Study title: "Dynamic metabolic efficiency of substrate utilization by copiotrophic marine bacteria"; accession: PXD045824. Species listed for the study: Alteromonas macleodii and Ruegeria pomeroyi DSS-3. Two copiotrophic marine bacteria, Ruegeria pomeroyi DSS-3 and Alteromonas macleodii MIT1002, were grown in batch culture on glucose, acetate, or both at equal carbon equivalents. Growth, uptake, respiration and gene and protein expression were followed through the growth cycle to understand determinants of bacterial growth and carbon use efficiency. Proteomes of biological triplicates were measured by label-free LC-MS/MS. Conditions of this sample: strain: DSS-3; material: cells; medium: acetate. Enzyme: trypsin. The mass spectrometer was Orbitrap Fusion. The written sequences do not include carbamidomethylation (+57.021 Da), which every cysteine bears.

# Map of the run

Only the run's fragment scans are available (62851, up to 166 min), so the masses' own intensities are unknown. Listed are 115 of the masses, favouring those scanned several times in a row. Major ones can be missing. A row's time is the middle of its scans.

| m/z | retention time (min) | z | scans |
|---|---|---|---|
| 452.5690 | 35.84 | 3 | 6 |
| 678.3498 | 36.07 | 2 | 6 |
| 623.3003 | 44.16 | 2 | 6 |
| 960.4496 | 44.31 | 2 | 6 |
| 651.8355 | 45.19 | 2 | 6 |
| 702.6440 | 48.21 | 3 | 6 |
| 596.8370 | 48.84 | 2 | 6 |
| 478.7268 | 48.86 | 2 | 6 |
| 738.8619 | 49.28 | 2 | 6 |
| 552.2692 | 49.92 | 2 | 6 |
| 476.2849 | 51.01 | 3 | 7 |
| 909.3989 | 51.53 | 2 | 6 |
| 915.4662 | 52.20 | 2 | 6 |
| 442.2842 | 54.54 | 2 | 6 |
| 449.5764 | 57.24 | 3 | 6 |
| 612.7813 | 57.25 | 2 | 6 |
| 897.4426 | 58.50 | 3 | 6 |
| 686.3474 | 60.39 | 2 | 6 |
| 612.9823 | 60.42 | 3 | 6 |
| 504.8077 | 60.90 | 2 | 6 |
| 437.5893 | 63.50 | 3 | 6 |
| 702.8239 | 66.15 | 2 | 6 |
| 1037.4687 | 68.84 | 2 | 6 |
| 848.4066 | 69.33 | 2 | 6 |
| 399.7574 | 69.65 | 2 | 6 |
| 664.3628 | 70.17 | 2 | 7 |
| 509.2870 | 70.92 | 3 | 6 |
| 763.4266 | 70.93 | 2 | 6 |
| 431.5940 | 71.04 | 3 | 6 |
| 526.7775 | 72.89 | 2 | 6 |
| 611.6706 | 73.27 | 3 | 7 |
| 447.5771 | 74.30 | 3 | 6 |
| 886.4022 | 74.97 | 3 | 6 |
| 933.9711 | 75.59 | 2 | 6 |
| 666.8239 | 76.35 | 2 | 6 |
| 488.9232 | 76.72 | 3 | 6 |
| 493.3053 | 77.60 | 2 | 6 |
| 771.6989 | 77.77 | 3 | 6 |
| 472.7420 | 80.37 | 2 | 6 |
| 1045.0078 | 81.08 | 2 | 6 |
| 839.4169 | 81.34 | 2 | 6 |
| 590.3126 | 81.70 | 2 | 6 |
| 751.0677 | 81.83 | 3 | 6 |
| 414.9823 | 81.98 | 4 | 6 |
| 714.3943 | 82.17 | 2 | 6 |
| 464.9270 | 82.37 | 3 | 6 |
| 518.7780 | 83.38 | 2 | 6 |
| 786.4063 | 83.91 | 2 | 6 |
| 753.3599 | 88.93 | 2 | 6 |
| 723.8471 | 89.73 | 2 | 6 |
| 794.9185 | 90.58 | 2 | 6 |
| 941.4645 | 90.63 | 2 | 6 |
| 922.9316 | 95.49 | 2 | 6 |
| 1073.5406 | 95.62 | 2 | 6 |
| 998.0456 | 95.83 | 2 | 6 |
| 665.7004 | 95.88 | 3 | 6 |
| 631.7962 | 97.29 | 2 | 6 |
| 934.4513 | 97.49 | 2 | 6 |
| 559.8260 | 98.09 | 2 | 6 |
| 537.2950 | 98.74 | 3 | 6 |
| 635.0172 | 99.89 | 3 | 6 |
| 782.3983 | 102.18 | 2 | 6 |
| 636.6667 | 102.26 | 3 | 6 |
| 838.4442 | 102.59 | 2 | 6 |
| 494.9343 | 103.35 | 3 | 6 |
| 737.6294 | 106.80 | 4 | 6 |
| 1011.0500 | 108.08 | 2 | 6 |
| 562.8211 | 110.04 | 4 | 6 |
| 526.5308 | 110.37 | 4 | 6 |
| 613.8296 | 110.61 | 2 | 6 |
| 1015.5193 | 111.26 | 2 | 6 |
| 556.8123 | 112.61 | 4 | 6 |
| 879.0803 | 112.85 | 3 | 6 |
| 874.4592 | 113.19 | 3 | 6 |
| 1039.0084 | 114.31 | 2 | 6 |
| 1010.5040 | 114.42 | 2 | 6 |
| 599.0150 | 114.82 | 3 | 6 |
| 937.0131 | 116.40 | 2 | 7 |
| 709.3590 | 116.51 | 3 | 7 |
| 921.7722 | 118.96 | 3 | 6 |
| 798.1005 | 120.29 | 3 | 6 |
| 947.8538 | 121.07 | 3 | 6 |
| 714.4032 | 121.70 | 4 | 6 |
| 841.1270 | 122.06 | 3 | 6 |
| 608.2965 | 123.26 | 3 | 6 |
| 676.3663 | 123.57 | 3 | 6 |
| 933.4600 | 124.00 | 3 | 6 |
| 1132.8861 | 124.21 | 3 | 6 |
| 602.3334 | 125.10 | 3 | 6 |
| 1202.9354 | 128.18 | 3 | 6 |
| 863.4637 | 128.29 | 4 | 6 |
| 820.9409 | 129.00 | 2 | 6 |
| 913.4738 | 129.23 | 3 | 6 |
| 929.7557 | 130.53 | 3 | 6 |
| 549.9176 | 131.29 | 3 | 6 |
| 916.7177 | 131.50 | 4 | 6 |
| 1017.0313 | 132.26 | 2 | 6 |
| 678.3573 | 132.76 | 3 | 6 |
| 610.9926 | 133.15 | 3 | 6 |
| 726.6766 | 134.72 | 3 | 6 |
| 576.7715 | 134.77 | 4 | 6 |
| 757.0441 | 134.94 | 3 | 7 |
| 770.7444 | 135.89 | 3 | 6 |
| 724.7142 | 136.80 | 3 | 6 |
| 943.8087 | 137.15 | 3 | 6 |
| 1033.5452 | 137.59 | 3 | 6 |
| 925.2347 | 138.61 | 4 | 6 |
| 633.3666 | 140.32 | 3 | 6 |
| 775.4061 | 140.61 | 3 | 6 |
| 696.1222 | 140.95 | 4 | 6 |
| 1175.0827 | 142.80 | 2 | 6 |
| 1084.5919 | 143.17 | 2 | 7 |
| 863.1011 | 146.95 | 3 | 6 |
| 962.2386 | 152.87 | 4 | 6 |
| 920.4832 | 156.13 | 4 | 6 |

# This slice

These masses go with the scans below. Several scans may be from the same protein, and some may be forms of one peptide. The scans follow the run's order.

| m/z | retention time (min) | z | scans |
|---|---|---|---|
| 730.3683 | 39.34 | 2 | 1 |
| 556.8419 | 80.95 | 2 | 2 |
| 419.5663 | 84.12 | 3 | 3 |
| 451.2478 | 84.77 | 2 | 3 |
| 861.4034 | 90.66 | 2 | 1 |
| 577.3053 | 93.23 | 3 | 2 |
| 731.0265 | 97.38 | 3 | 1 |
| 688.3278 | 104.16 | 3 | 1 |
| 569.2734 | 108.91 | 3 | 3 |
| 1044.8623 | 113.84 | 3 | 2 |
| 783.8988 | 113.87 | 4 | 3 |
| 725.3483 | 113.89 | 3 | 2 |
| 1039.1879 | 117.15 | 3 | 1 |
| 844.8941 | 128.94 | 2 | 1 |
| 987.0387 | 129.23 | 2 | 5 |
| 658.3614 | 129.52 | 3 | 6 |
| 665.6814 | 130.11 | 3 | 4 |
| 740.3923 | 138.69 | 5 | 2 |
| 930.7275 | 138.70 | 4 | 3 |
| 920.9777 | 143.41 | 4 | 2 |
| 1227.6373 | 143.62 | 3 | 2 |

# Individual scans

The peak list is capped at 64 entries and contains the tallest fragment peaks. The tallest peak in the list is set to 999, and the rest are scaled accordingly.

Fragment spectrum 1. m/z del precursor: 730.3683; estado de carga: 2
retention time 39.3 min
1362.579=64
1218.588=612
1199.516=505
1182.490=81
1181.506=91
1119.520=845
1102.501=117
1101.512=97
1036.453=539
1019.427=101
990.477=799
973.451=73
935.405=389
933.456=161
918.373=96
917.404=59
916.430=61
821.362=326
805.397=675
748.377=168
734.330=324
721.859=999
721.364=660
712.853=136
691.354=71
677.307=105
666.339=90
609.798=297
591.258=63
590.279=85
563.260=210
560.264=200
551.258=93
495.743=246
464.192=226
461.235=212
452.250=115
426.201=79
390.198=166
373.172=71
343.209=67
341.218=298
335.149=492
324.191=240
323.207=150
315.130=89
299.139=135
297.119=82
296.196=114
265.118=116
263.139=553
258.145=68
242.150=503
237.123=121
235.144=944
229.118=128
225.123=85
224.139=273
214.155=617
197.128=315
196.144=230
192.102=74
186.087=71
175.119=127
Peak identities: 175.119 = y1 | 186.087 = int GQ | 214.155 = a2 | 224.139 = b2-H2O | 225.123 = b2-NH3 | 229.118 = int VE | 242.150 = b2 | 297.119 = int EGQ-H2O | 315.130 = int EGQ | 323.207 = b3-H2O | 324.191 = b3-NH3 | 335.149 = y2 | 341.218 = b3 | 452.250 = b4-H2O | 464.192 = y3 | 495.743 = y9++ | 551.258 = y10-H2O++ | 560.264 = y10++ | 563.260 = y4 | 609.798 = y11++ | 666.339 = y12++ | 691.354 = y5 | 721.364 = parent-H2O++ | 721.859 = parent-NH3++ | 748.377 = y6 | 805.397 = y7 | 916.430 = y8-NH3 | 933.456 = y8 | 973.451 = y9-NH3 | 990.477 = y9 | 1101.512 = y10-H2O | 1102.501 = y10-NH3 | 1119.520 = y10 | 1218.588 = y11
Peptide candidates: {"QLVEGQGGKVECR": "99%"}
Source protein: NADH-quinone oxidoreductase (nuoG, Q5LPS5)
Probably co-isolated: VYYTNSGSEANEK (2+), giving 263.139 = b2 | 390.198 = y3 | 426.201 = b3 | 461.235 = y4 | 590.279 = y5 | 677.307 = y6 | 734.330 = y7 | 821.362 = y8 | 935.405 = y9 | 1036.453 = y10 | 1199.516 = y11 | 1362.579 = y12

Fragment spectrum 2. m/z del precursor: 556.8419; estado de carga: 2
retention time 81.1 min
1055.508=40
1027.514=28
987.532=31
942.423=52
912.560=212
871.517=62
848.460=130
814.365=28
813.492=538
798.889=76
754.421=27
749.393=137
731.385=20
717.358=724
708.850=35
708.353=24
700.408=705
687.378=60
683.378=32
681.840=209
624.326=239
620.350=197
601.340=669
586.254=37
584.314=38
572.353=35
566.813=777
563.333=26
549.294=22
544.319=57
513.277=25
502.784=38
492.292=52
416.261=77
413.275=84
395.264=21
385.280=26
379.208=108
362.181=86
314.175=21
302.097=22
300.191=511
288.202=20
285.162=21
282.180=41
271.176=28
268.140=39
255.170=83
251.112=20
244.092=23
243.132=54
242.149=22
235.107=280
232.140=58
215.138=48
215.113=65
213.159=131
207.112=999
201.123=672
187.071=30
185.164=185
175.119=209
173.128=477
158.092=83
Peak identities: 158.092 = y1-NH3 | 173.128 = a2 | 175.119 = y1 | 185.164 = int LV-CO | 201.123 = b2 | 213.159 = int LV | 242.149 = int GAL | 271.176 = y2-NH3 | 282.180 = b3-H2O | 288.202 = y2 | 300.191 = b3 | 385.280 = a4 | 395.264 = b4-H2O | 413.275 = b4 | 416.261 = y4 | 544.319 = y5 | 584.314 = y6-NH3 | 601.340 = y6 | 683.378 = y7-NH3 | 700.408 = y7 | 813.492 = y8 | 912.560 = y9
Peptide candidates: {"SLVIVGQGALR": "99%"}
Source protein: NADH-quinone oxidoreductase (nuoG, Q5LPS5)
Probably co-isolated: AYADDQRVEGAIFGR (3+), giving 232.140 = y2 | 235.107 = b2 | 379.208 = y3 | 492.292 = y4 | 620.350 = y6 | 749.393 = y7 | 848.460 = y8

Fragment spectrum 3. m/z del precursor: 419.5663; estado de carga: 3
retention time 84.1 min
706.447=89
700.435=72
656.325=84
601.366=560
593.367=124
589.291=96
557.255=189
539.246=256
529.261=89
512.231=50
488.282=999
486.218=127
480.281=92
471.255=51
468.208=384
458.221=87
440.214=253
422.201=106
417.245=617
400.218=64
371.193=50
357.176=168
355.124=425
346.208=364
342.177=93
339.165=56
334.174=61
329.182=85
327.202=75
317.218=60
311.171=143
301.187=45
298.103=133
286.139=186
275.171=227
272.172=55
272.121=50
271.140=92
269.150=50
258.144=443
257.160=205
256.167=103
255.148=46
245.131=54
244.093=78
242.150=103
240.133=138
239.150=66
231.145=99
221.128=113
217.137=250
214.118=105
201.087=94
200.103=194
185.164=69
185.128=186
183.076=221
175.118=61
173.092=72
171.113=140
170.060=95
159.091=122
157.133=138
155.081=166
Peak identities: 157.133 = int LA-CO | 171.113 = int GL | 173.092 = a2 | 183.076 = b2-H2O | 185.128 = int LA | 200.103 = int AQ | 201.087 = b2 | 214.118 = int AAA | 242.150 = int GLA | 244.093 = int ADG | 256.167 = int LAA | 257.160 = y2-H2O | 258.144 = y2-NH3 | 271.140 = int AAQ | 275.171 = y2 | 286.139 = int DGL | 298.103 = b3-H2O | 301.187 = y6++ | 327.202 = int LAAA | 329.182 = y3-NH3 | 342.177 = int AAAQ | 346.208 = y3 | 355.124 = b4-H2O | 357.176 = int ADGL | 400.218 = y4-NH3 | 417.245 = y4 | 458.221 = a5 | 468.208 = b5-H2O | 471.255 = y5-NH3 | 486.218 = b5 | 488.282 = y5 | 529.261 = a6 | 539.246 = b6-H2O | 557.255 = b6 | 601.366 = y6 | 656.325 = b7 | 700.435 = y7
Peptide candidates: {"EADGLAVLAAAQK": "99%"}
Source protein: NADH-quinone oxidoreductase (nuoG, Q5LPS5)

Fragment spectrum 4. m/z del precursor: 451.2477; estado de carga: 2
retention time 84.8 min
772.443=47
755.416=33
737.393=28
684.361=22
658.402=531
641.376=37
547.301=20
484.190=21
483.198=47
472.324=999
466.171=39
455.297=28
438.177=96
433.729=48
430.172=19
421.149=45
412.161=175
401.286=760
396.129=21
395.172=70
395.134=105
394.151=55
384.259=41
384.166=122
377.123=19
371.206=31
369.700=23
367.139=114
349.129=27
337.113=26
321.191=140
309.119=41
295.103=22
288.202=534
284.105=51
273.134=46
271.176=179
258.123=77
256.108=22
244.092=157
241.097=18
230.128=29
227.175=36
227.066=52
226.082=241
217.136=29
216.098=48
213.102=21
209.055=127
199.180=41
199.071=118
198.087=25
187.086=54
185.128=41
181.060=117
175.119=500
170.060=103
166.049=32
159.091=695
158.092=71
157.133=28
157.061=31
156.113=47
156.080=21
Peak identities: 157.133 = int AI-CO | 158.092 = y1-NH3 | 159.091 = W immonium | 175.119 = y1 | 185.128 = int AI | 199.180 = int IL-CO | 216.098 = a2 | 226.082 = b2-H2O | 227.066 = b2-NH3 | 227.175 = int IL | 230.128 = int WA-CO | 244.092 = b2 | 258.123 = int WA | 271.176 = y2-NH3 | 288.202 = y2 | 321.191 = y5-NH3++ | 371.206 = int WAI | 384.259 = y3-NH3 | 401.286 = y3 | 412.161 = b3-H2O | 430.172 = b3 | 455.297 = y4-NH3 | 472.324 = y4 | 483.198 = b4-H2O | 641.376 = y5-NH3 | 658.402 = y5 | 755.416 = y6-NH3 | 772.443 = y6
Peptide candidates: {"ENWAILR": "99%"}
Source protein: NADH-quinone oxidoreductase (nuoG, Q5LPS5)

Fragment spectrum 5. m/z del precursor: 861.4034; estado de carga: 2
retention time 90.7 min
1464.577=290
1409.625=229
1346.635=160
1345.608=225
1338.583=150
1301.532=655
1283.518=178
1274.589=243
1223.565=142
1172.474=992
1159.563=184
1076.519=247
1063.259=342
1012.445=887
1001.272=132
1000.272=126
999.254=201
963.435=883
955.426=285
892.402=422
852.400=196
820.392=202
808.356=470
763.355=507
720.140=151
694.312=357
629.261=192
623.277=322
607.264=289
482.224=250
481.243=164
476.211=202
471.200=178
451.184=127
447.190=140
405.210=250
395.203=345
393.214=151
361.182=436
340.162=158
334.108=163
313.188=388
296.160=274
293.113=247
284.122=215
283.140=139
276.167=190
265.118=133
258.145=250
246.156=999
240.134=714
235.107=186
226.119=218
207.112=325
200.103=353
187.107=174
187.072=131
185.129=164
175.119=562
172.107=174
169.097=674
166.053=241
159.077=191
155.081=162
Peak identities: 172.107 = a2 | 175.119 = y1 | 200.103 = b2 | 276.167 = y2 | 296.160 = b3-NH3 | 313.188 = b3 | 334.108 = int ADM(+15.99) | 405.210 = y3 | 447.190 = int LADM(+15.99) | 481.243 = b5-H2O | 482.224 = y9++ | 607.264 = y5 | 629.261 = b6-NH3 | 763.355 = y7 | 852.400 = parent-H2O++ | 892.402 = y8 | 963.435 = y9 | 1076.519 = y10 | 1159.563 = y11-CH4SO | 1223.565 = y11 | 1274.589 = y12-CH4SO | 1338.583 = y12 | 1409.625 = y13
Peptide candidates: {"QALADM(+15.99)IAEGVSDETR": "99%"}
Source protein: NADH-quinone oxidoreductase (nuoG, Q5LPS5)
Probably co-isolated: VSAYECGFNAFDDAR (2+), giving 187.107 = b2 | 246.156 = y2 | 258.145 = b3 | 361.182 = y3 | 476.211 = y4 | 623.277 = y5 | 694.312 = y6 | 808.356 = y7 | 955.426 = y8 | 1012.445 = y9 | 1172.474 = y10 | 1464.577 = y12

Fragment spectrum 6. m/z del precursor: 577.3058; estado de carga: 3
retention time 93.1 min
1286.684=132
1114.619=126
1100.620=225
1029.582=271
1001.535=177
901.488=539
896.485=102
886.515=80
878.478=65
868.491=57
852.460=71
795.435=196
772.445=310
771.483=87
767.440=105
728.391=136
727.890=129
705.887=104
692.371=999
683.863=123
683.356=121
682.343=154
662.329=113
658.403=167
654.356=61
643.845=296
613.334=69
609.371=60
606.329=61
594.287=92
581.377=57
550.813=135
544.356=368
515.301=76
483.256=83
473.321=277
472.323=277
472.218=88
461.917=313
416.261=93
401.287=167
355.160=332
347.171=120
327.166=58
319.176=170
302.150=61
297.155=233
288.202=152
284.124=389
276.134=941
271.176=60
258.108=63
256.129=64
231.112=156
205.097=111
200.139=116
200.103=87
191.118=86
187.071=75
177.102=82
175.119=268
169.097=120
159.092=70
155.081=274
Against scan 4, this peptide measures about 828.41 Da heavier. Recurring here: scan 4's y1, y2, y3, y4, y5 and y6.
Peak identities: 155.081 = int PG | 159.092 = W immonium | 169.097 = int AP | 175.119 = y1 | 177.102 = int GF-CO | 200.139 = int AK | 205.097 = int GF | 258.108 = int GEA | 271.176 = y2-NH3 | 276.134 = b3 | 284.124 = int PGE | 288.202 = y2 | 319.176 = a4 | 347.171 = b4 | 355.160 = int APGE | 401.287 = y3 | 472.323 = y4 | 483.256 = int PGEAK | 550.813 = y9++ | 606.329 = y10-H2O++ | 643.845 = y11++ | 658.403 = y5 | 683.863 = y12-NH3++ | 692.371 = y12++ | 727.890 = y13++ | 728.391 = y13++ M+1 | 772.445 = y6 | 901.488 = y7 | 1029.582 = y8 | 1100.620 = y9 | 1286.684 = y11
Peptide candidates: {"AGFAPGEAKENWAILR": "99%"}
Source protein: NADH-quinone oxidoreductase (nuoG, Q5LPS5)
Probably co-isolated: ADERPLLTPAQIDDNIAGIRK (4+), giving 187.071 = b2 | 473.321 = y4 | 544.356 = y5 | 771.483 = y7 | 795.435 = b7 | 886.515 = y8 | 896.485 = b8 | 1001.535 = y9 | 1114.619 = y10

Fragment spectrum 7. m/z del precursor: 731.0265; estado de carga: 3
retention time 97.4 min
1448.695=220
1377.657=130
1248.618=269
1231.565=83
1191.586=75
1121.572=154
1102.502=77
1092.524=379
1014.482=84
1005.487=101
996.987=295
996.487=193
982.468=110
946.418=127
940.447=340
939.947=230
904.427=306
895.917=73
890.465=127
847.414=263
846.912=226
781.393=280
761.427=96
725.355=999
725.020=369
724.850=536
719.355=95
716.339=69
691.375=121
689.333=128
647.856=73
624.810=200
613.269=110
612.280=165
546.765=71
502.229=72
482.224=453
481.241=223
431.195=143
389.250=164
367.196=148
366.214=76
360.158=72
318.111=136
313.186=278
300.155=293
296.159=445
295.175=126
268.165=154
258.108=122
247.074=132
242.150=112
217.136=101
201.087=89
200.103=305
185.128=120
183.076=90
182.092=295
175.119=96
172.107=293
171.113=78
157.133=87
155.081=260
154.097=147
Peak identities: 157.133 = int AL-CO | 172.107 = a2 | 182.092 = b2-H2O | 183.076 = b2-NH3 | 185.128 = int AL | 200.103 = b2 | 201.087 = int AE | 247.074 = int DM | 258.108 = int AEG | 295.175 = b3-H2O | 296.159 = b3-NH3 | 300.155 = int LAD | 313.186 = b3 | 318.111 = int ADM | 360.158 = int DMI | 366.214 = b4-H2O | 367.196 = b4-NH3 | 389.250 = y3 | 431.195 = int LADM | 481.241 = b5-H2O | 482.224 = b5-NH3 | 546.765 = y9++ | 612.280 = b6-H2O | 613.269 = b6-NH3 | 624.810 = y11++ | 689.333 = y12++ | 716.339 = y13-NH3++ | 724.850 = y13++ | 725.020 = parent-H2O+++ | 725.355 = parent-NH3+++ | 761.427 = y6 | 781.393 = y14++ | 846.912 = y15++ | 847.414 = y15++ M+1 | 890.465 = y7 | 895.917 = y16-NH3++ | 904.427 = y16++ | 939.947 = y17++ | 940.447 = y17++ M+1 | 982.468 = b10-H2O | 996.487 = y18++ | 996.987 = y18++ M+1 | 1005.487 = y8 | 1092.524 = y9 | 1191.586 = y10 | 1248.618 = y11 | 1377.657 = y12 | 1448.695 = y13
Peptide candidates: {"QALADMIAEGVSDETRDNKK": "99%"}
Source protein: NADH-quinone oxidoreductase (nuoG, Q5LPS5)

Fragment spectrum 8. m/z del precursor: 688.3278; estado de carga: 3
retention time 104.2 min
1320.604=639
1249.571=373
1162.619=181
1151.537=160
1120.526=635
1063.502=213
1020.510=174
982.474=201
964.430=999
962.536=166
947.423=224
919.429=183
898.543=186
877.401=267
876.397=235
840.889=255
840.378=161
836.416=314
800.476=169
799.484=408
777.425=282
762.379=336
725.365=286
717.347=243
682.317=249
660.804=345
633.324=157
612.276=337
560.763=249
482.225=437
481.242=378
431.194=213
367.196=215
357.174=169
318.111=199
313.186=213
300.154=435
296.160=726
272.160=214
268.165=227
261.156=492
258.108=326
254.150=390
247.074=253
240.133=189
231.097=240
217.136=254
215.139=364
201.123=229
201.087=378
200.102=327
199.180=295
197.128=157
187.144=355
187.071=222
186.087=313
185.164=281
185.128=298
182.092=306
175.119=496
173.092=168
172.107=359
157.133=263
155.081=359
Against scan 7, the neutral mass is about 128.10 Da lighter. Recurring here: scan 7's b2 and b3. Moved by the same mass: that scan's y3 to 261.156 (y2 here), y6 to 633.324 (y5 here), y7 to 762.379 (y6 here), y8 to 877.401 (y7 here), y9 to 964.430 (y8 here).
Peak identities: 157.133 = int AL-CO | 172.107 = a2 | 173.092 = int AE-CO | 182.092 = b2-H2O | 185.128 = int AL | 187.071 = int AD | 200.102 = b2 | 201.087 = int AE | 231.097 = int ET | 247.074 = int DM | 258.108 = int AEG | 261.156 = y2 | 296.160 = b3-NH3 | 300.154 = int LAD | 313.186 = b3 | 318.111 = int ADM | 357.174 = int AEGV | 367.196 = b4-NH3 | 431.194 = int LADM | 481.242 = b5-H2O | 482.225 = b5-NH3 | 560.763 = y10++ | 612.276 = b6-H2O | 633.324 = y5 | 660.804 = y12++ | 682.317 = parent-H2O+++ | 717.347 = y13++ | 725.365 = b7-H2O | 762.379 = y6 | 840.378 = y15++ | 877.401 = y7 | 947.423 = y8-NH3 | 964.430 = y8 | 982.474 = b10-H2O | 1063.502 = y9 | 1120.526 = y10 | 1249.571 = y11 | 1320.604 = y12
Peptide candidates: {"QALADMIAEGVSDETRDNK": "99%"}
Source protein: NADH-quinone oxidoreductase (nuoG, Q5LPS5)

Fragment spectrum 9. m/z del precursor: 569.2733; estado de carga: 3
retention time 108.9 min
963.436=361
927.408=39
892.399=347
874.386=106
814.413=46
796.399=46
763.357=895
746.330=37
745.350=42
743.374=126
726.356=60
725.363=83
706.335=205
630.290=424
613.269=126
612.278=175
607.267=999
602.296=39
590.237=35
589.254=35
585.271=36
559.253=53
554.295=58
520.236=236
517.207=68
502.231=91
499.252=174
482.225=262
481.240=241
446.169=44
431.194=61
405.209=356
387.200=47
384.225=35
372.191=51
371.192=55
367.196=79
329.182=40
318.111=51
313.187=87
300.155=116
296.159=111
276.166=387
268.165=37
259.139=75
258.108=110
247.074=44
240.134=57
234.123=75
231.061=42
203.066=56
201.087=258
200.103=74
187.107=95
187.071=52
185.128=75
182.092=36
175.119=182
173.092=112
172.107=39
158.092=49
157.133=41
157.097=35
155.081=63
Against scan 5, this peptide measures about 15.99 Da lighter. Shared peaks include scan 5's y1, y2, y3, y5, y7, y8, y9 and y9++.
Peak identities: 157.097 = int GV | 157.133 = int AL-CO | 158.092 = y1-NH3 | 172.107 = a2 | 173.092 = int AE-CO | 175.119 = y1 | 182.092 = b2-H2O | 185.128 = int AL | 187.071 = int AD | 187.107 = int VS | 200.103 = b2 | 201.087 = int AE | 203.066 = int SD | 247.074 = int DM | 258.108 = int AEG | 259.139 = y2-NH3 | 276.166 = y2 | 296.159 = b3-NH3 | 300.155 = int LAD | 313.187 = b3 | 318.111 = int ADM | 367.196 = b4-NH3 | 371.192 = int ALAD | 384.225 = b4 | 387.200 = y3-H2O | 405.209 = y3 | 431.194 = int LADM | 481.240 = b5-H2O | 482.225 = y9++ | 499.252 = b5 | 520.236 = y4 | 589.254 = y5-H2O | 590.237 = y5-NH3 | 602.296 = a6 | 607.267 = y5 | 612.278 = b6-H2O | 613.269 = b6-NH3 | 630.290 = b6 | 706.335 = y6 | 725.363 = b7-H2O | 743.374 = b7 | 745.350 = y7-H2O | 746.330 = y7-NH3 | 763.357 = y7 | 796.399 = b8-H2O | 814.413 = b8 | 874.386 = y8-H2O | 892.399 = y8 | 963.436 = y9
Peptide candidates: {"QALADMIAEGVSDETR": "99%"}
Source protein: NADH-quinone oxidoreductase (nuoG, Q5LPS5)

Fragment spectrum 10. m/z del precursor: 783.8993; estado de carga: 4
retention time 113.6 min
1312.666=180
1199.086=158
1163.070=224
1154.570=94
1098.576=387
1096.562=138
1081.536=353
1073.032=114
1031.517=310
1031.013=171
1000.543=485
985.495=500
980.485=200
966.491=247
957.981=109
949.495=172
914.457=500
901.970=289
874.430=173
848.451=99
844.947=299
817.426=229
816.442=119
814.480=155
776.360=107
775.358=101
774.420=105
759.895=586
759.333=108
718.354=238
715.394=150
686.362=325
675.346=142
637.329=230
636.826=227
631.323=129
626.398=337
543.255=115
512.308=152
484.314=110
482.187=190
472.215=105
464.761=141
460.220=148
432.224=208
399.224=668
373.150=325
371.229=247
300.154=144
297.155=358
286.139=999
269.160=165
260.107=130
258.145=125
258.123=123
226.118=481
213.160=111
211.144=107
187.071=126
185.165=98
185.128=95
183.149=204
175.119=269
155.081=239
Peak identities: 155.081 = int PG | 175.119 = y1 | 183.149 = int LP-CO | 185.128 = int LA | 185.165 = int VI-CO | 187.071 = b2 | 211.144 = int LP | 213.160 = int VI | 226.118 = int PQ | 258.145 = a3 | 286.139 = b3 | 297.155 = int PGAA | 371.229 = a4 | 399.224 = b4 | 432.224 = int NGLF | 460.220 = int PGAAY | 464.761 = y8++ | 484.314 = a5 | 512.308 = b5 | 636.826 = y11++ | 637.329 = y11++ M+1 | 686.362 = y12++ | 715.394 = y6 | 759.895 = y13++ | 816.442 = y14++ | 844.947 = y15++ | 874.430 = y24+++ | 901.970 = y16++ | 957.981 = y17-NH3++ | 966.491 = y17++ | 1031.013 = y18++ | 1031.517 = y18++ M+1 | 1073.032 = y19-NH3++ | 1081.536 = y19++ | 1163.070 = y20++
Peptide candidates: {"ADVILPGAAYTEENGLFVNTEGRPQLAMR": "99%"}
Source protein: NADH-quinone oxidoreductase (nuoG, Q5LPS5)
Probably co-isolated: SPEANYLPGPDDIYVSPDMIR (3+), giving 631.323 = y5 | 718.354 = y6 | 775.358 = b7 | 817.426 = y7 | 980.485 = y8

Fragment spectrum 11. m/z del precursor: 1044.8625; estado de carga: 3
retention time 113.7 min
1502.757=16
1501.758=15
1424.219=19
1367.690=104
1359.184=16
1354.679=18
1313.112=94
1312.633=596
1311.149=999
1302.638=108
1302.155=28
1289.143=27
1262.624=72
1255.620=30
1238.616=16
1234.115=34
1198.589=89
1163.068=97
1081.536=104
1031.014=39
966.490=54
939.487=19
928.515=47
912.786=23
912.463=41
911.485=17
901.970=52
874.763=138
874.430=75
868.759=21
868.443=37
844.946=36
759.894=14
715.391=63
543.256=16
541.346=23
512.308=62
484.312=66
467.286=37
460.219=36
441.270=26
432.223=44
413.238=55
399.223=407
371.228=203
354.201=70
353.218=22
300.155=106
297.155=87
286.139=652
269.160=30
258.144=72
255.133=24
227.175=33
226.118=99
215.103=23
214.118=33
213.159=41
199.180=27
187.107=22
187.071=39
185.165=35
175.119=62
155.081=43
The same neutral mass as scan 10, at another charge and at about the same time. Recurring here: scan 10's y6, y13++, y15++, y16++, y17++, y18++, y19++ and y20++.
Peak identities: 155.081 = int PG | 175.119 = y1 | 185.165 = int VI-CO | 187.071 = b2 | 187.107 = int DV-CO | 199.180 = int IL-CO | 213.159 = int VI | 214.118 = int VN | 215.103 = int DV | 226.118 = int PQ | 227.175 = int IL | 258.144 = a3 | 286.139 = b3 | 297.155 = int PGAA | 371.228 = a4 | 399.223 = b4 | 432.223 = int NGLF | 441.270 = int DVIL | 460.219 = int PGAAY | 484.312 = a5 | 512.308 = b5 | 715.391 = y6 | 759.894 = y13++ | 844.946 = y15++ | 901.970 = y16++ | 911.485 = y8-NH3 | 928.515 = y8 | 966.490 = y17++ | 1031.014 = y18++ | 1081.536 = y19++ | 1163.068 = y20++ | 1198.589 = y21++ | 1234.115 = y22++ | 1255.620 = y11-NH3 | 1262.624 = y23++ | 1302.638 = y24-NH3++ | 1311.149 = y24++ | 1312.633 = b13-H2O | 1354.679 = y12-NH3 | 1359.184 = y25-NH3++ | 1367.690 = y25++ | 1424.219 = y26++ | 1501.758 = y13-NH3 | 1502.757 = y13-NH3 M+1
Peptide candidates: {"ADVILPGAAYTEENGLFVNTEGRPQLAMR": "99%"}
Source protein: NADH-quinone oxidoreductase (nuoG, Q5LPS5)

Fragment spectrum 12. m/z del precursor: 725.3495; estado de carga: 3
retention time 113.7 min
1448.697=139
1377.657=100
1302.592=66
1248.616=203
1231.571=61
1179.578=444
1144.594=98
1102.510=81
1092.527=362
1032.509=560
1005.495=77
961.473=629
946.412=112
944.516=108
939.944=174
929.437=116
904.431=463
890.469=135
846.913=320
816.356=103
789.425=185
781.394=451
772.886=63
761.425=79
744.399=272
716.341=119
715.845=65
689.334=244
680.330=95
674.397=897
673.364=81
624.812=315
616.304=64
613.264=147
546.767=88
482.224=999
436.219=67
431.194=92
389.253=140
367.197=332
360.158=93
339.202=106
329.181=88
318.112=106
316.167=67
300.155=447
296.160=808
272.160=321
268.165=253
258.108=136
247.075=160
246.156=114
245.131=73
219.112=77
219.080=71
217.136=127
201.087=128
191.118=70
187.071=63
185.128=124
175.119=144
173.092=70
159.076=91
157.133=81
Against scan 7, this peptide measures about 17.03 Da lighter. Shared peaks include that scan's y11++, y12, y12++, y13, y14++, y15++, y16++ and y17++. Moved by the same mass: scan 7's b3 to 296.160.
Peak identities: 157.133 = int AL-CO | 173.092 = int AE-CO | 185.128 = int AL | 187.071 = int AD | 201.087 = int AE | 217.136 = int MI-CO | 219.080 = int DM-CO | 245.131 = int MI | 247.075 = int DM | 258.108 = int AEG | 268.165 = a3 | 296.160 = b3 | 300.155 = int LAD | 316.167 = int MIA | 318.112 = int ADM | 339.202 = a4 | 360.158 = int DMI | 367.197 = b4 | 389.253 = y3 | 431.194 = int LADM | 482.224 = b5 | 546.767 = y9++ | 613.264 = b6 | 616.304 = y11-NH3++ | 624.812 = y11++ | 680.330 = y12-H2O++ | 689.334 = y12++ | 715.845 = y13-H2O++ | 716.341 = y13-NH3++ | 744.399 = y6-NH3 | 761.425 = y6 | 772.886 = y14-NH3++ | 781.394 = y14++ | 846.913 = y15++ | 890.469 = y7 | 904.431 = y16++ | 939.944 = y17++ | 1005.495 = y8 | 1092.527 = y9 | 1248.616 = y11 | 1377.657 = y12 | 1448.697 = y13
Peptide candidates: {"(-17.03)-QALADMIAEGVSDETRDNKK": "99%"}
Source protein: NADH-quinone oxidoreductase (nuoG, Q5LPS5)
Probably co-isolated: TGIFAGDDPFAIAR (2+), giving 159.076 = b2 | 175.119 = y1 | 246.156 = y2 | 272.160 = b3 | 674.397 = y6 | 789.425 = y7 | 961.473 = y9 | 1032.509 = y10 | 1179.578 = y11

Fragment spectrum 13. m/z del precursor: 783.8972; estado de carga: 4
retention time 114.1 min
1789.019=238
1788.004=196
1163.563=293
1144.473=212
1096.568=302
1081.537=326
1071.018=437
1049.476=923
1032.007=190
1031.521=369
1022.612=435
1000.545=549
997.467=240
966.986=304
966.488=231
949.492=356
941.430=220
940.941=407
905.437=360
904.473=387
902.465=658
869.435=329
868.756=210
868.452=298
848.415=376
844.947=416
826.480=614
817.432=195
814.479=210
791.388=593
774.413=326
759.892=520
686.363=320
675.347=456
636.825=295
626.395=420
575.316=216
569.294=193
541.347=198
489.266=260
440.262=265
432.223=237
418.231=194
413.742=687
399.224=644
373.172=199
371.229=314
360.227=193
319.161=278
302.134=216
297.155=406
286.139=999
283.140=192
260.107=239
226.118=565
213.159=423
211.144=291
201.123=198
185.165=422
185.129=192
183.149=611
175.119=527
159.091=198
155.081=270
The same neutral mass as scan 11, in a different charge state and at about the same time. Recurring here: scan 11's b3, b4, y1, y13++, y15++, y17++ and y19++.
Peak identities: 175.119 = y1 | 286.139 = b3 | 371.229 = a4 | 399.224 = b4 | 636.825 = y11++ | 686.363 = y12++ | 759.892 = y13++ | 844.947 = y15++ | 966.488 = y17++ | 966.986 = y17++ M+1 | 1081.537 = y19++
Peptide candidates: {"ADVILPGAAYTEENGLFVNTEGRPQLAMR": "90%"}
Source protein: NADH-quinone oxidoreductase (nuoG, Q5LPS5)

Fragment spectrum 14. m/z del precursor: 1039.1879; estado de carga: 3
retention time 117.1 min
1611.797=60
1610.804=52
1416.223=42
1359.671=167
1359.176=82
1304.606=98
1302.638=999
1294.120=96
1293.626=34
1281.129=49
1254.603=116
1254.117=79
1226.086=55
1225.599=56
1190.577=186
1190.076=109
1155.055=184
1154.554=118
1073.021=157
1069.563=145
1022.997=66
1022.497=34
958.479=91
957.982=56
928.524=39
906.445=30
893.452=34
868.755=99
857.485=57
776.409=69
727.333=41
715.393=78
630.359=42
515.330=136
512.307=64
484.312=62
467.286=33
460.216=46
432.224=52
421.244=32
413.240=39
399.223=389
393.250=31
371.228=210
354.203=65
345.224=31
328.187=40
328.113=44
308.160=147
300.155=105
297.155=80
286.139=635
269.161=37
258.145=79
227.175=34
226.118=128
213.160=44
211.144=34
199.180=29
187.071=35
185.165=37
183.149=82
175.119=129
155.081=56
Peak identities: 155.081 = int PG | 175.119 = y1 | 183.149 = int LP-CO | 185.165 = int VI-CO | 187.071 = b2 | 199.180 = int IL-CO | 211.144 = int LP | 213.160 = int VI | 226.118 = int PQ | 227.175 = int IL | 258.145 = a3 | 286.139 = b3 | 297.155 = int PGAA | 328.187 = int DVI | 371.228 = a4 | 399.223 = b4 | 460.216 = int PGAAY | 484.312 = a5 | 512.307 = b5 | 715.393 = y6 | 893.452 = y16++ | 928.524 = y8 | 957.982 = y17++ | 958.479 = y17++ M+1 | 1022.497 = y18++ | 1022.997 = y18++ M+1 | 1073.021 = y19++ | 1154.554 = y20++ | 1155.055 = y20++ M+1 | 1190.076 = y21++ | 1190.577 = y21++ M+1 | 1225.599 = y22++ | 1254.117 = y23++ | 1293.626 = y24-H2O++ | 1294.120 = y24-NH3++ | 1302.638 = y24++ | 1359.176 = y25++ | 1359.671 = y25++ M+1
Peptide candidates: {"ADVILPGAAYTEEN(-17.03)GLFVNTEGRPQLAMR": "35%", "ADVILPGAAYTEENGLFVN(-17.03)TEGRPQLAMR": "35%"}
Source protein: NADH-quinone oxidoreductase (nuoG, Q5LPS5), if the peptide is right

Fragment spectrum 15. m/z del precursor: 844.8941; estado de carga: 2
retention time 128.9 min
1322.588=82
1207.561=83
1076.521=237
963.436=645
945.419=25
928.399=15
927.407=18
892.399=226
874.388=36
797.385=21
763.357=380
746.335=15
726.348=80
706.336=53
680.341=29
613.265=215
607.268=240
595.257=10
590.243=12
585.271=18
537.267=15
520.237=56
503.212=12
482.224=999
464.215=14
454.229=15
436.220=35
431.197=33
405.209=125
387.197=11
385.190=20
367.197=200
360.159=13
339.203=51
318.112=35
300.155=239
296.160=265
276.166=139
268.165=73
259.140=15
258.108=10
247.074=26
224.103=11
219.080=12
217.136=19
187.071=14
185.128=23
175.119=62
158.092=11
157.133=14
Against scan 9, the neutral mass is about 17.02 Da lighter. Shared peaks include that scan's y2, y3, y4, y5, y6, y7, y8 and y9. Shifted by that mass: scan 9's b3 to 296.160, b4 to 367.197, b5 to 482.224, b6 to 613.265, b7 to 726.348.
Peak identities: 157.133 = int AL-CO | 158.092 = y1-NH3 | 175.119 = y1 | 185.128 = int AL | 187.071 = int AD | 219.080 = int DM-CO | 247.074 = int DM | 258.108 = int AEG | 259.140 = y2-NH3 | 268.165 = a3 | 276.166 = y2 | 296.160 = b3 | 300.155 = int LAD | 318.112 = int ADM | 339.203 = a4 | 360.159 = int DMI | 367.197 = b4 | 387.197 = y3-H2O | 405.209 = y3 | 431.197 = int LADM | 454.229 = a5 | 464.215 = b5-H2O | 482.224 = b5 | 503.212 = y4-NH3 | 520.237 = y4 | 585.271 = a6 | 590.243 = y5-NH3 | 595.257 = b6-H2O | 607.268 = y5 | 613.265 = b6 | 706.336 = y6 | 726.348 = b7 | 746.335 = y7-NH3 | 763.357 = y7 | 797.385 = b8 | 874.388 = y8-H2O | 892.399 = y8 | 945.419 = y9-H2O | 963.436 = y9 | 1076.521 = y10 | 1207.561 = y11 | 1322.588 = y12
Peptide candidates: {"(-17.03)-QALADMIAEGVSDETR": "99%"}
Source protein: NADH-quinone oxidoreductase (nuoG, Q5LPS5)

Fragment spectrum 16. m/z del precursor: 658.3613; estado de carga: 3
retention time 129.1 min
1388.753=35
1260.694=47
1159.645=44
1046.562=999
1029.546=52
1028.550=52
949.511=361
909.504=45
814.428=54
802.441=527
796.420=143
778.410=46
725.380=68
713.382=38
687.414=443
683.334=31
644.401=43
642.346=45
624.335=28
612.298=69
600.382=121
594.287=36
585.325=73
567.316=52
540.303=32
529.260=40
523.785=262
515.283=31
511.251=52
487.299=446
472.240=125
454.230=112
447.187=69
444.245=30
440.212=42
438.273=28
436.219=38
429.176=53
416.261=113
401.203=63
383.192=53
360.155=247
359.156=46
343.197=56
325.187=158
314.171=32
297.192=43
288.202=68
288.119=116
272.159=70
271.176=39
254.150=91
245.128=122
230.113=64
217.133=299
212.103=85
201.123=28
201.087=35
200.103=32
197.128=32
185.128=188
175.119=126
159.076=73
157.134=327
Peak identities: 157.134 = a2 | 159.076 = int SA | 175.119 = y1 | 185.128 = b2 | 200.103 = int AQ | 201.087 = int AE | 201.123 = int LS | 212.103 = int GAT-H2O | 217.133 = int PF-CO | 230.113 = int GAT | 245.128 = int PF | 254.150 = b3-H2O | 271.176 = y2-NH3 | 272.159 = b3 | 288.119 = int SAE | 288.202 = y2 | 314.171 = int AEL | 325.187 = b4-H2O | 343.197 = b4 | 360.155 = int PFD | 401.203 = int LSAE | 416.261 = y3 | 444.245 = a5 | 447.187 = int PFDS | 454.230 = b5-H2O | 472.240 = b5 | 487.299 = y4 | 523.785 = y9++ | 567.316 = b6-H2O | 585.325 = b6 | 600.382 = y5 | 624.335 = b7-H2O | 642.346 = b7 | 687.414 = y6 | 713.382 = b8 | 796.420 = b9-H2O | 802.441 = y7 | 814.428 = b9 | 909.504 = b10-H2O | 949.511 = y8 | 1028.550 = y9-H2O | 1029.546 = y9-H2O M+1 | 1046.562 = y9 | 1159.645 = y10 | 1260.694 = y11 | 1388.753 = y13
Peptide candidates: {"ALSAELGATLPFDSLAQLR": "99%"}
Source protein: NADH-quinone oxidoreductase (nuoG, Q5LPS5)

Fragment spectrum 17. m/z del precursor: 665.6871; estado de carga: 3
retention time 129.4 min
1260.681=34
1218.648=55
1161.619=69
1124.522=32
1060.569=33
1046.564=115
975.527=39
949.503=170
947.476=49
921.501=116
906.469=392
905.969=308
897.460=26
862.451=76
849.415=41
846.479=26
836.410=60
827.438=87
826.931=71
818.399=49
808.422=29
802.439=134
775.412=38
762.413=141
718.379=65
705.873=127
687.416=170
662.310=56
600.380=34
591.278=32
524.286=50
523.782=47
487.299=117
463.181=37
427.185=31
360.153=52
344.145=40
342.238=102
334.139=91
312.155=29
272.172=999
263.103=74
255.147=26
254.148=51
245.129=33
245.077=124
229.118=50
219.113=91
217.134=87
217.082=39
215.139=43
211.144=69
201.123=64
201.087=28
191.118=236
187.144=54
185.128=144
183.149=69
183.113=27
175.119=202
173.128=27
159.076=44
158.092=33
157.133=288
Peak identities: nothing assigned
Peptide candidates: no peptide assigned

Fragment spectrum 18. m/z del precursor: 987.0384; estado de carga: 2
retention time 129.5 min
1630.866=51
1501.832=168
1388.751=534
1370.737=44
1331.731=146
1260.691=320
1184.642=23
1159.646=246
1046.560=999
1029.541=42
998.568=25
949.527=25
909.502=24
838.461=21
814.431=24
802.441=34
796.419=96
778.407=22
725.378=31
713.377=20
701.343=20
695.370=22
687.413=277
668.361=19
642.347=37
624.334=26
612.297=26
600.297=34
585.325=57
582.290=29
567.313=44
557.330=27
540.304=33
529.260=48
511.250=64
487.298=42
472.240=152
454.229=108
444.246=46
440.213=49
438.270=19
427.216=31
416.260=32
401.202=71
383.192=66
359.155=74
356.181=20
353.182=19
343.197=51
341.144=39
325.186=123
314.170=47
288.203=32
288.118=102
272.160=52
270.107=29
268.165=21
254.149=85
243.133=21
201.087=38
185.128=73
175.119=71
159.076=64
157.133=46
The same neutral mass as scan 16, at another charge and at about the same time. The peaks in common include scan 16's y3, y4, y6, y7, y9, y10, y11 and y13.
Peak identities: 157.133 = a2 | 159.076 = int SA | 175.119 = y1 | 185.128 = b2 | 201.087 = int AE | 243.133 = int EL | 254.149 = b3-H2O | 270.107 = int SAE-H2O | 272.160 = b3 | 288.118 = int SAE | 288.203 = y2 | 314.170 = int AEL | 325.186 = b4-H2O | 343.197 = b4 | 401.202 = int LSAE | 416.260 = y3 | 444.246 = a5 | 454.229 = b5-H2O | 472.240 = b5 | 487.298 = y4 | 557.330 = a6 | 567.313 = b6-H2O | 585.325 = b6 | 624.334 = b7-H2O | 642.347 = b7 | 687.413 = y6 | 695.370 = b8-H2O | 713.377 = b8 | 796.419 = b9-H2O | 802.441 = y7 | 814.431 = b9 | 909.502 = b10-H2O | 1029.541 = y9-NH3 | 1046.560 = y9 | 1159.646 = y10 | 1260.691 = y11 | 1331.731 = y12 | 1370.737 = y13-H2O | 1388.751 = y13 | 1501.832 = y14 | 1630.866 = y15
Peptide candidates: {"ALSAELGATLPFDSLAQLR": "99%"}
Source protein: NADH-quinone oxidoreductase (nuoG, Q5LPS5)

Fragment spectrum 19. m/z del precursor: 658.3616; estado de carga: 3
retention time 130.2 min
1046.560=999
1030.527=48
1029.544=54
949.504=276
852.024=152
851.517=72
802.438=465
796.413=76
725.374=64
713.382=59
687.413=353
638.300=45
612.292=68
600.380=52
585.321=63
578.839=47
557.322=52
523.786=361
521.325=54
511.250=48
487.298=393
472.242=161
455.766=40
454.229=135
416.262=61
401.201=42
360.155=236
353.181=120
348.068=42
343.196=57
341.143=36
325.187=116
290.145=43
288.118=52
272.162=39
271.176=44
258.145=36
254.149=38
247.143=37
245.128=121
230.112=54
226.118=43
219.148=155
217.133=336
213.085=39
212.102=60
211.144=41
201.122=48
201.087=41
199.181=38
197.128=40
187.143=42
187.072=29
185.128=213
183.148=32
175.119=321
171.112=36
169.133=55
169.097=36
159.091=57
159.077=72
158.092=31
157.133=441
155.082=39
Same neutral mass as scan 18, in a different charge state. Shared peaks include scan 18's b6, b8, y1, y3, y4, y6, y7 and y9.
Peak identities: 157.133 = a2 | 158.092 = y1-NH3 | 159.077 = int SA | 171.112 = int LG | 175.119 = y1 | 183.148 = int LP-CO | 185.128 = b2 | 201.087 = int AE | 201.122 = int LS | 211.144 = int LP | 212.102 = int GAT-H2O | 217.133 = int PF-CO | 230.112 = int GAT | 245.128 = int PF | 254.149 = b3-H2O | 271.176 = y2-NH3 | 272.162 = b3 | 288.118 = int SAE | 325.187 = b4-H2O | 343.196 = b4 | 360.155 = int PFD | 401.201 = int LSAE | 416.262 = y3 | 454.229 = b5-H2O | 472.242 = b5 | 487.298 = y4 | 523.786 = y9++ | 585.321 = b6 | 600.380 = y5 | 687.413 = y6 | 713.382 = b8 | 796.413 = b9-H2O | 802.438 = y7 | 949.504 = y8 | 1029.544 = y9-NH3 | 1046.560 = y9
Peptide candidates: {"ALSAELGATLPFDSLAQLR": "99%"}
Source protein: NADH-quinone oxidoreductase (nuoG, Q5LPS5)

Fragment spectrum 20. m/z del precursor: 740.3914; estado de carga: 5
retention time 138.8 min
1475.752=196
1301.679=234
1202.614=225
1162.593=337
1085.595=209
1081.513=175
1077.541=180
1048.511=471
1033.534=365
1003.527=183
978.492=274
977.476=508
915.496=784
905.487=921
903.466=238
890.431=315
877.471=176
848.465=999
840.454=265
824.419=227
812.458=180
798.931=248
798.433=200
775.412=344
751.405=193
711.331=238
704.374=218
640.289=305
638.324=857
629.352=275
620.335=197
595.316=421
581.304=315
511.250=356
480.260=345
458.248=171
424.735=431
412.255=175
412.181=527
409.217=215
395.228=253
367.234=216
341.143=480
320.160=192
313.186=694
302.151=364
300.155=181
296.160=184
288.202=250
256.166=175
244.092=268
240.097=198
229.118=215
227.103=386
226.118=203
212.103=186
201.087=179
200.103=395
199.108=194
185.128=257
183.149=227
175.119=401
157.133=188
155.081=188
Peak identities: 155.081 = int GP | 157.133 = int AL-CO | 175.119 = y1 | 185.128 = int AL | 199.108 = int PE-CO | 200.103 = b2 | 201.087 = int AE | 227.103 = int PE | 229.118 = int EV | 244.092 = int DQ | 296.160 = b3-NH3 | 300.155 = int VAE | 313.186 = b3 | 341.143 = int PEN | 395.228 = b4-NH3 | 409.217 = y3 | 412.181 = int PENA | 412.255 = b4 | 424.735 = y8++ | 480.260 = y4 | 511.250 = int PENAV | 581.304 = y5 | 595.316 = b6-NH3 | 629.352 = b12++ | 638.324 = y6 | 751.405 = y7 | 798.433 = b15-H2O++ | 798.931 = b15-NH3++ | 848.465 = y8 | 905.487 = y9 | 1033.534 = y10 | 1162.593 = y11 | 1475.752 = y14
Peptide candidates: {"QALVAEVPHLAQIDQVPENAVEALEQGPLGTASFR": "90%"}
Source protein: NADH-quinone oxidoreductase (nuoG, Q5LPS5)

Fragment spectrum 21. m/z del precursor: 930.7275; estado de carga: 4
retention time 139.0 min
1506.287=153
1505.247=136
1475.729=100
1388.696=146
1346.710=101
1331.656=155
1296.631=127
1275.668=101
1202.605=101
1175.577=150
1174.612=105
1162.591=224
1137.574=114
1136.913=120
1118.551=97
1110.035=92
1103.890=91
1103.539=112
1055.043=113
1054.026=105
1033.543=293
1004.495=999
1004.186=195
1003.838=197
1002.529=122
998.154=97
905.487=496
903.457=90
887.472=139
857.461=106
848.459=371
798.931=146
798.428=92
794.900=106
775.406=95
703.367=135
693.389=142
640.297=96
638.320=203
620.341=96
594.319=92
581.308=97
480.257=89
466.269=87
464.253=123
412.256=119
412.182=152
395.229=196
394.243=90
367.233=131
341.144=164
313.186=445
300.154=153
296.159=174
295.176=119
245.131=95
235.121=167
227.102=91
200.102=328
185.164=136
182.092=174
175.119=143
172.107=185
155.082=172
Relative to scan 20, the neutral mass is about 21.96 Da heavier. The peaks in common include that scan's y4, y5, y6, y8, y9, y10, y11 and y14.
Peak identities: 155.082 = int GP | 172.107 = a2 | 175.119 = y1 | 182.092 = b2-H2O | 200.102 = b2 | 235.121 = int PH | 295.176 = b3-H2O | 296.159 = b3-NH3 | 300.154 = int VAE | 313.186 = b3 | 394.243 = b4-H2O | 395.229 = b4-NH3 | 412.182 = int EQGP | 412.256 = b4 | 464.253 = b9-H2O++ | 466.269 = b5-NH3 | 480.257 = y4 | 581.308 = y5 | 594.319 = b6-H2O | 620.341 = b12-H2O++ | 638.320 = y6 | 693.389 = b7-H2O | 798.428 = b15-H2O++ | 798.931 = b15-NH3++ | 848.459 = y8 | 887.472 = y9-H2O | 905.487 = y9 | 1003.838 = y28+++ | 1004.495 = y19++ | 1033.543 = y10 | 1054.026 = y20++ | 1103.539 = y31+++ | 1162.591 = y11 | 1175.577 = y22++ | 1275.668 = y12 | 1331.656 = y25++ | 1346.710 = y13 | 1475.729 = y14 | 1505.247 = y28++
Peptide candidates: {"QALVAEVPHLAQIDQVPENAVEALEQGPLGTASFR with a sodium ion in place of a proton (+21.982 Da); the site is not settled": "90%"}
Source protein: NADH-quinone oxidoreductase (nuoG, Q5LPS5)

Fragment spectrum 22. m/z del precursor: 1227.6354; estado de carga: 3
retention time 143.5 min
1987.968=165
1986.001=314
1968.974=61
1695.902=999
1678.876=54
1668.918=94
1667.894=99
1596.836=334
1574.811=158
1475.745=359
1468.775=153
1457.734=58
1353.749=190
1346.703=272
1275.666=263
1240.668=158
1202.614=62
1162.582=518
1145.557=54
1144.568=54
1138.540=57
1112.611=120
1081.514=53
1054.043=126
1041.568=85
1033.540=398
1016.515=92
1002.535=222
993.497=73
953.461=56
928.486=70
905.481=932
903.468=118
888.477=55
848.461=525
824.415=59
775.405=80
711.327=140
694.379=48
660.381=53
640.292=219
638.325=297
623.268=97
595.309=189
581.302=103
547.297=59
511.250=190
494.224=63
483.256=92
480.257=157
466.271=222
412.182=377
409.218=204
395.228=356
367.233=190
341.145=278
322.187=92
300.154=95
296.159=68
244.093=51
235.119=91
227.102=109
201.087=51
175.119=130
Relative to scan 20, this peptide measures about 17.04 Da lighter. Shared peaks include scan 20's y4, y5, y6, y8, y9, y10, y11 and y14. Moved by the same mass: scan 20's b4 to 395.228.
Peak identities: 175.119 = y1 | 201.087 = int AE | 227.102 = int PE | 235.119 = int PH | 244.093 = int DQ | 296.159 = b3 | 300.154 = int VAE | 322.187 = y2 | 341.145 = int PEN | 367.233 = a4 | 395.228 = b4 | 409.218 = y3 | 412.182 = int PENA | 480.257 = y4 | 511.250 = int PENAV | 547.297 = int PHLAQ | 581.302 = y5 | 595.309 = b6 | 638.325 = y6 | 640.292 = int PENAVE | 660.381 = int PHLAQI | 694.379 = b7 | 848.461 = y8 | 905.481 = y9 | 928.486 = b9 | 993.497 = y19++ | 1016.515 = y10-NH3 | 1033.540 = y10 | 1041.568 = b10 | 1054.043 = b20++ | 1112.611 = b11 | 1144.568 = y11-H2O | 1145.557 = y11-NH3 | 1162.582 = y11 | 1240.668 = b12 | 1275.666 = y12 | 1346.703 = y13 | 1353.749 = b13 | 1457.734 = y14-H2O | 1468.775 = b14 | 1475.745 = y14 | 1574.811 = y15 | 1596.836 = b15 | 1678.876 = b16-NH3 | 1695.902 = b16 | 1968.974 = y19-NH3 | 1986.001 = y19
Peptide candidates: {"(-17.03)-QALVAEVPHLAQIDQVPENAVEALEQGPLGTASFR": "99%"}
Source protein: NADH-quinone oxidoreductase (nuoG, Q5LPS5)

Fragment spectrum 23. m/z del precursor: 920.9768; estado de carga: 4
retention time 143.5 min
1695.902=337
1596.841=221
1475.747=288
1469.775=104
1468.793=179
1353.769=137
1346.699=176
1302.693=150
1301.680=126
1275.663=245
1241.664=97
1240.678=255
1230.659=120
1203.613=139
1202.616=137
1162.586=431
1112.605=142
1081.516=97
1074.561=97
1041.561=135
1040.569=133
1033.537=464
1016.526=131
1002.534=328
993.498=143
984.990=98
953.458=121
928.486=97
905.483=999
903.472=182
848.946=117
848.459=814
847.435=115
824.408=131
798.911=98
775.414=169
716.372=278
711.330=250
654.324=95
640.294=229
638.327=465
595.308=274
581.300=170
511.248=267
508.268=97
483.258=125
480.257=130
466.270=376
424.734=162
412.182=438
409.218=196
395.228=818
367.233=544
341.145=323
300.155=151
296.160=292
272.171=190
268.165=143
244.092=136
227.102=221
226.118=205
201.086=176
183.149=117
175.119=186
Same neutral mass as scan 22, in a different charge state and at about the same time. Shared peaks include scan 22's y8, y9, y10, y11, y12, y13, y14 and y19++.
Peak identities: 175.119 = y1 | 201.086 = int AE | 227.102 = int PE | 244.092 = int DQ | 268.165 = a3 | 296.160 = b3 | 300.155 = int VAE | 341.145 = int PEN | 367.233 = a4 | 395.228 = b4 | 409.218 = y3 | 412.182 = int PENA | 424.734 = y8++ | 466.270 = b5 | 480.257 = y4 | 508.268 = y10-H2O++ | 511.248 = int PENAV | 581.300 = y5 | 595.308 = b6 | 638.327 = y6 | 640.294 = int PENAVE | 798.911 = b15++ | 848.459 = y8 | 905.483 = y9 | 928.486 = b9 | 984.990 = y19-NH3++ | 993.498 = y19++ | 1016.526 = y10-NH3 | 1033.537 = y10 | 1041.561 = b10 | 1112.605 = b11 | 1162.586 = y11 | 1203.613 = b23++ | 1240.678 = b12 | 1275.663 = y12 | 1346.699 = y13 | 1353.769 = b13 | 1468.793 = b14 | 1475.747 = y14 | 1596.841 = b15 | 1695.902 = b16
Peptide candidates: {"(-17.03)-QALVAEVPHLAQIDQVPENAVEALEQGPLGTASFR": "99%"}
Source protein: NADH-quinone oxidoreductase (nuoG, Q5LPS5)

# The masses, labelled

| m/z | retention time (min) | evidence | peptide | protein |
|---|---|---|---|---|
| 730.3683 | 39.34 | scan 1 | QLVEGQGGKVECR | nuoG |
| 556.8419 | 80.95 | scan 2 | SLVIVGQGALR | nuoG |
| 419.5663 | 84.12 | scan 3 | EADGLAVLAAAQK | nuoG |
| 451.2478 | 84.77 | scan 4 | ENWAILR | nuoG |
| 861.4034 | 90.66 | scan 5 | QALADM(+15.99)IAEGVSDETR | nuoG |
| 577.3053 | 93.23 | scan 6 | AGFAPGEAKENWAILR | nuoG |
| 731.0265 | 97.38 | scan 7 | QALADMIAEGVSDETRDNKK | nuoG |
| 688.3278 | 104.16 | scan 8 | QALADMIAEGVSDETRDNK | nuoG |
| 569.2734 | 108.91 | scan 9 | QALADMIAEGVSDETR | nuoG |
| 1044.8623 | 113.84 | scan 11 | ADVILPGAAYTEENGLFVNTEGRPQLAMR | nuoG |
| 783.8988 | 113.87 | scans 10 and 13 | ADVILPGAAYTEENGLFVNTEGRPQLAMR | nuoG |
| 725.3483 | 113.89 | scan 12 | (-17.03)-QALADMIAEGVSDETRDNKK | nuoG |
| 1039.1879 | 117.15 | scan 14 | ADVILPGAAYTEEN(-17.03)GLFVNTEGRPQLAMR (only a guess) | nuoG, if the peptide is right |
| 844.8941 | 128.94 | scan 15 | (-17.03)-QALADMIAEGVSDETR | nuoG |
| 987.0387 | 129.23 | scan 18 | ALSAELGATLPFDSLAQLR | nuoG |
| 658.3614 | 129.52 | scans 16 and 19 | ALSAELGATLPFDSLAQLR | nuoG |
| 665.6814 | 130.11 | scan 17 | unassigned | - |
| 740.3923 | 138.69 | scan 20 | QALVAEVPHLAQIDQVPENAVEALEQGPLGTASFR | nuoG |
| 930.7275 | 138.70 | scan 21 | QALVAEVPHLAQIDQVPENAVEALEQGPLGTASFR with a sodium ion in place of a proton (+21.982 Da) (unlocalised) | nuoG |
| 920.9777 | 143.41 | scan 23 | (-17.03)-QALVAEVPHLAQIDQVPENAVEALEQGPLGTASFR | nuoG |
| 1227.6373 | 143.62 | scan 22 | (-17.03)-QALVAEVPHLAQIDQVPENAVEALEQGPLGTASFR | nuoG |

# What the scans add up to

- Scans 1, 2, 3, 4, 5, 6, 7, 8, 9, 10, 11, 12, 13, 15, 16, 18, 19, 20, 21, 22 and 23: 11 peptides of NADH-quinone oxidoreductase (nuoG, Q5LPS5). These scans cover residues 334-346, 424-467 and 539-637 of its 674 residues. Scan 14 may belong here too.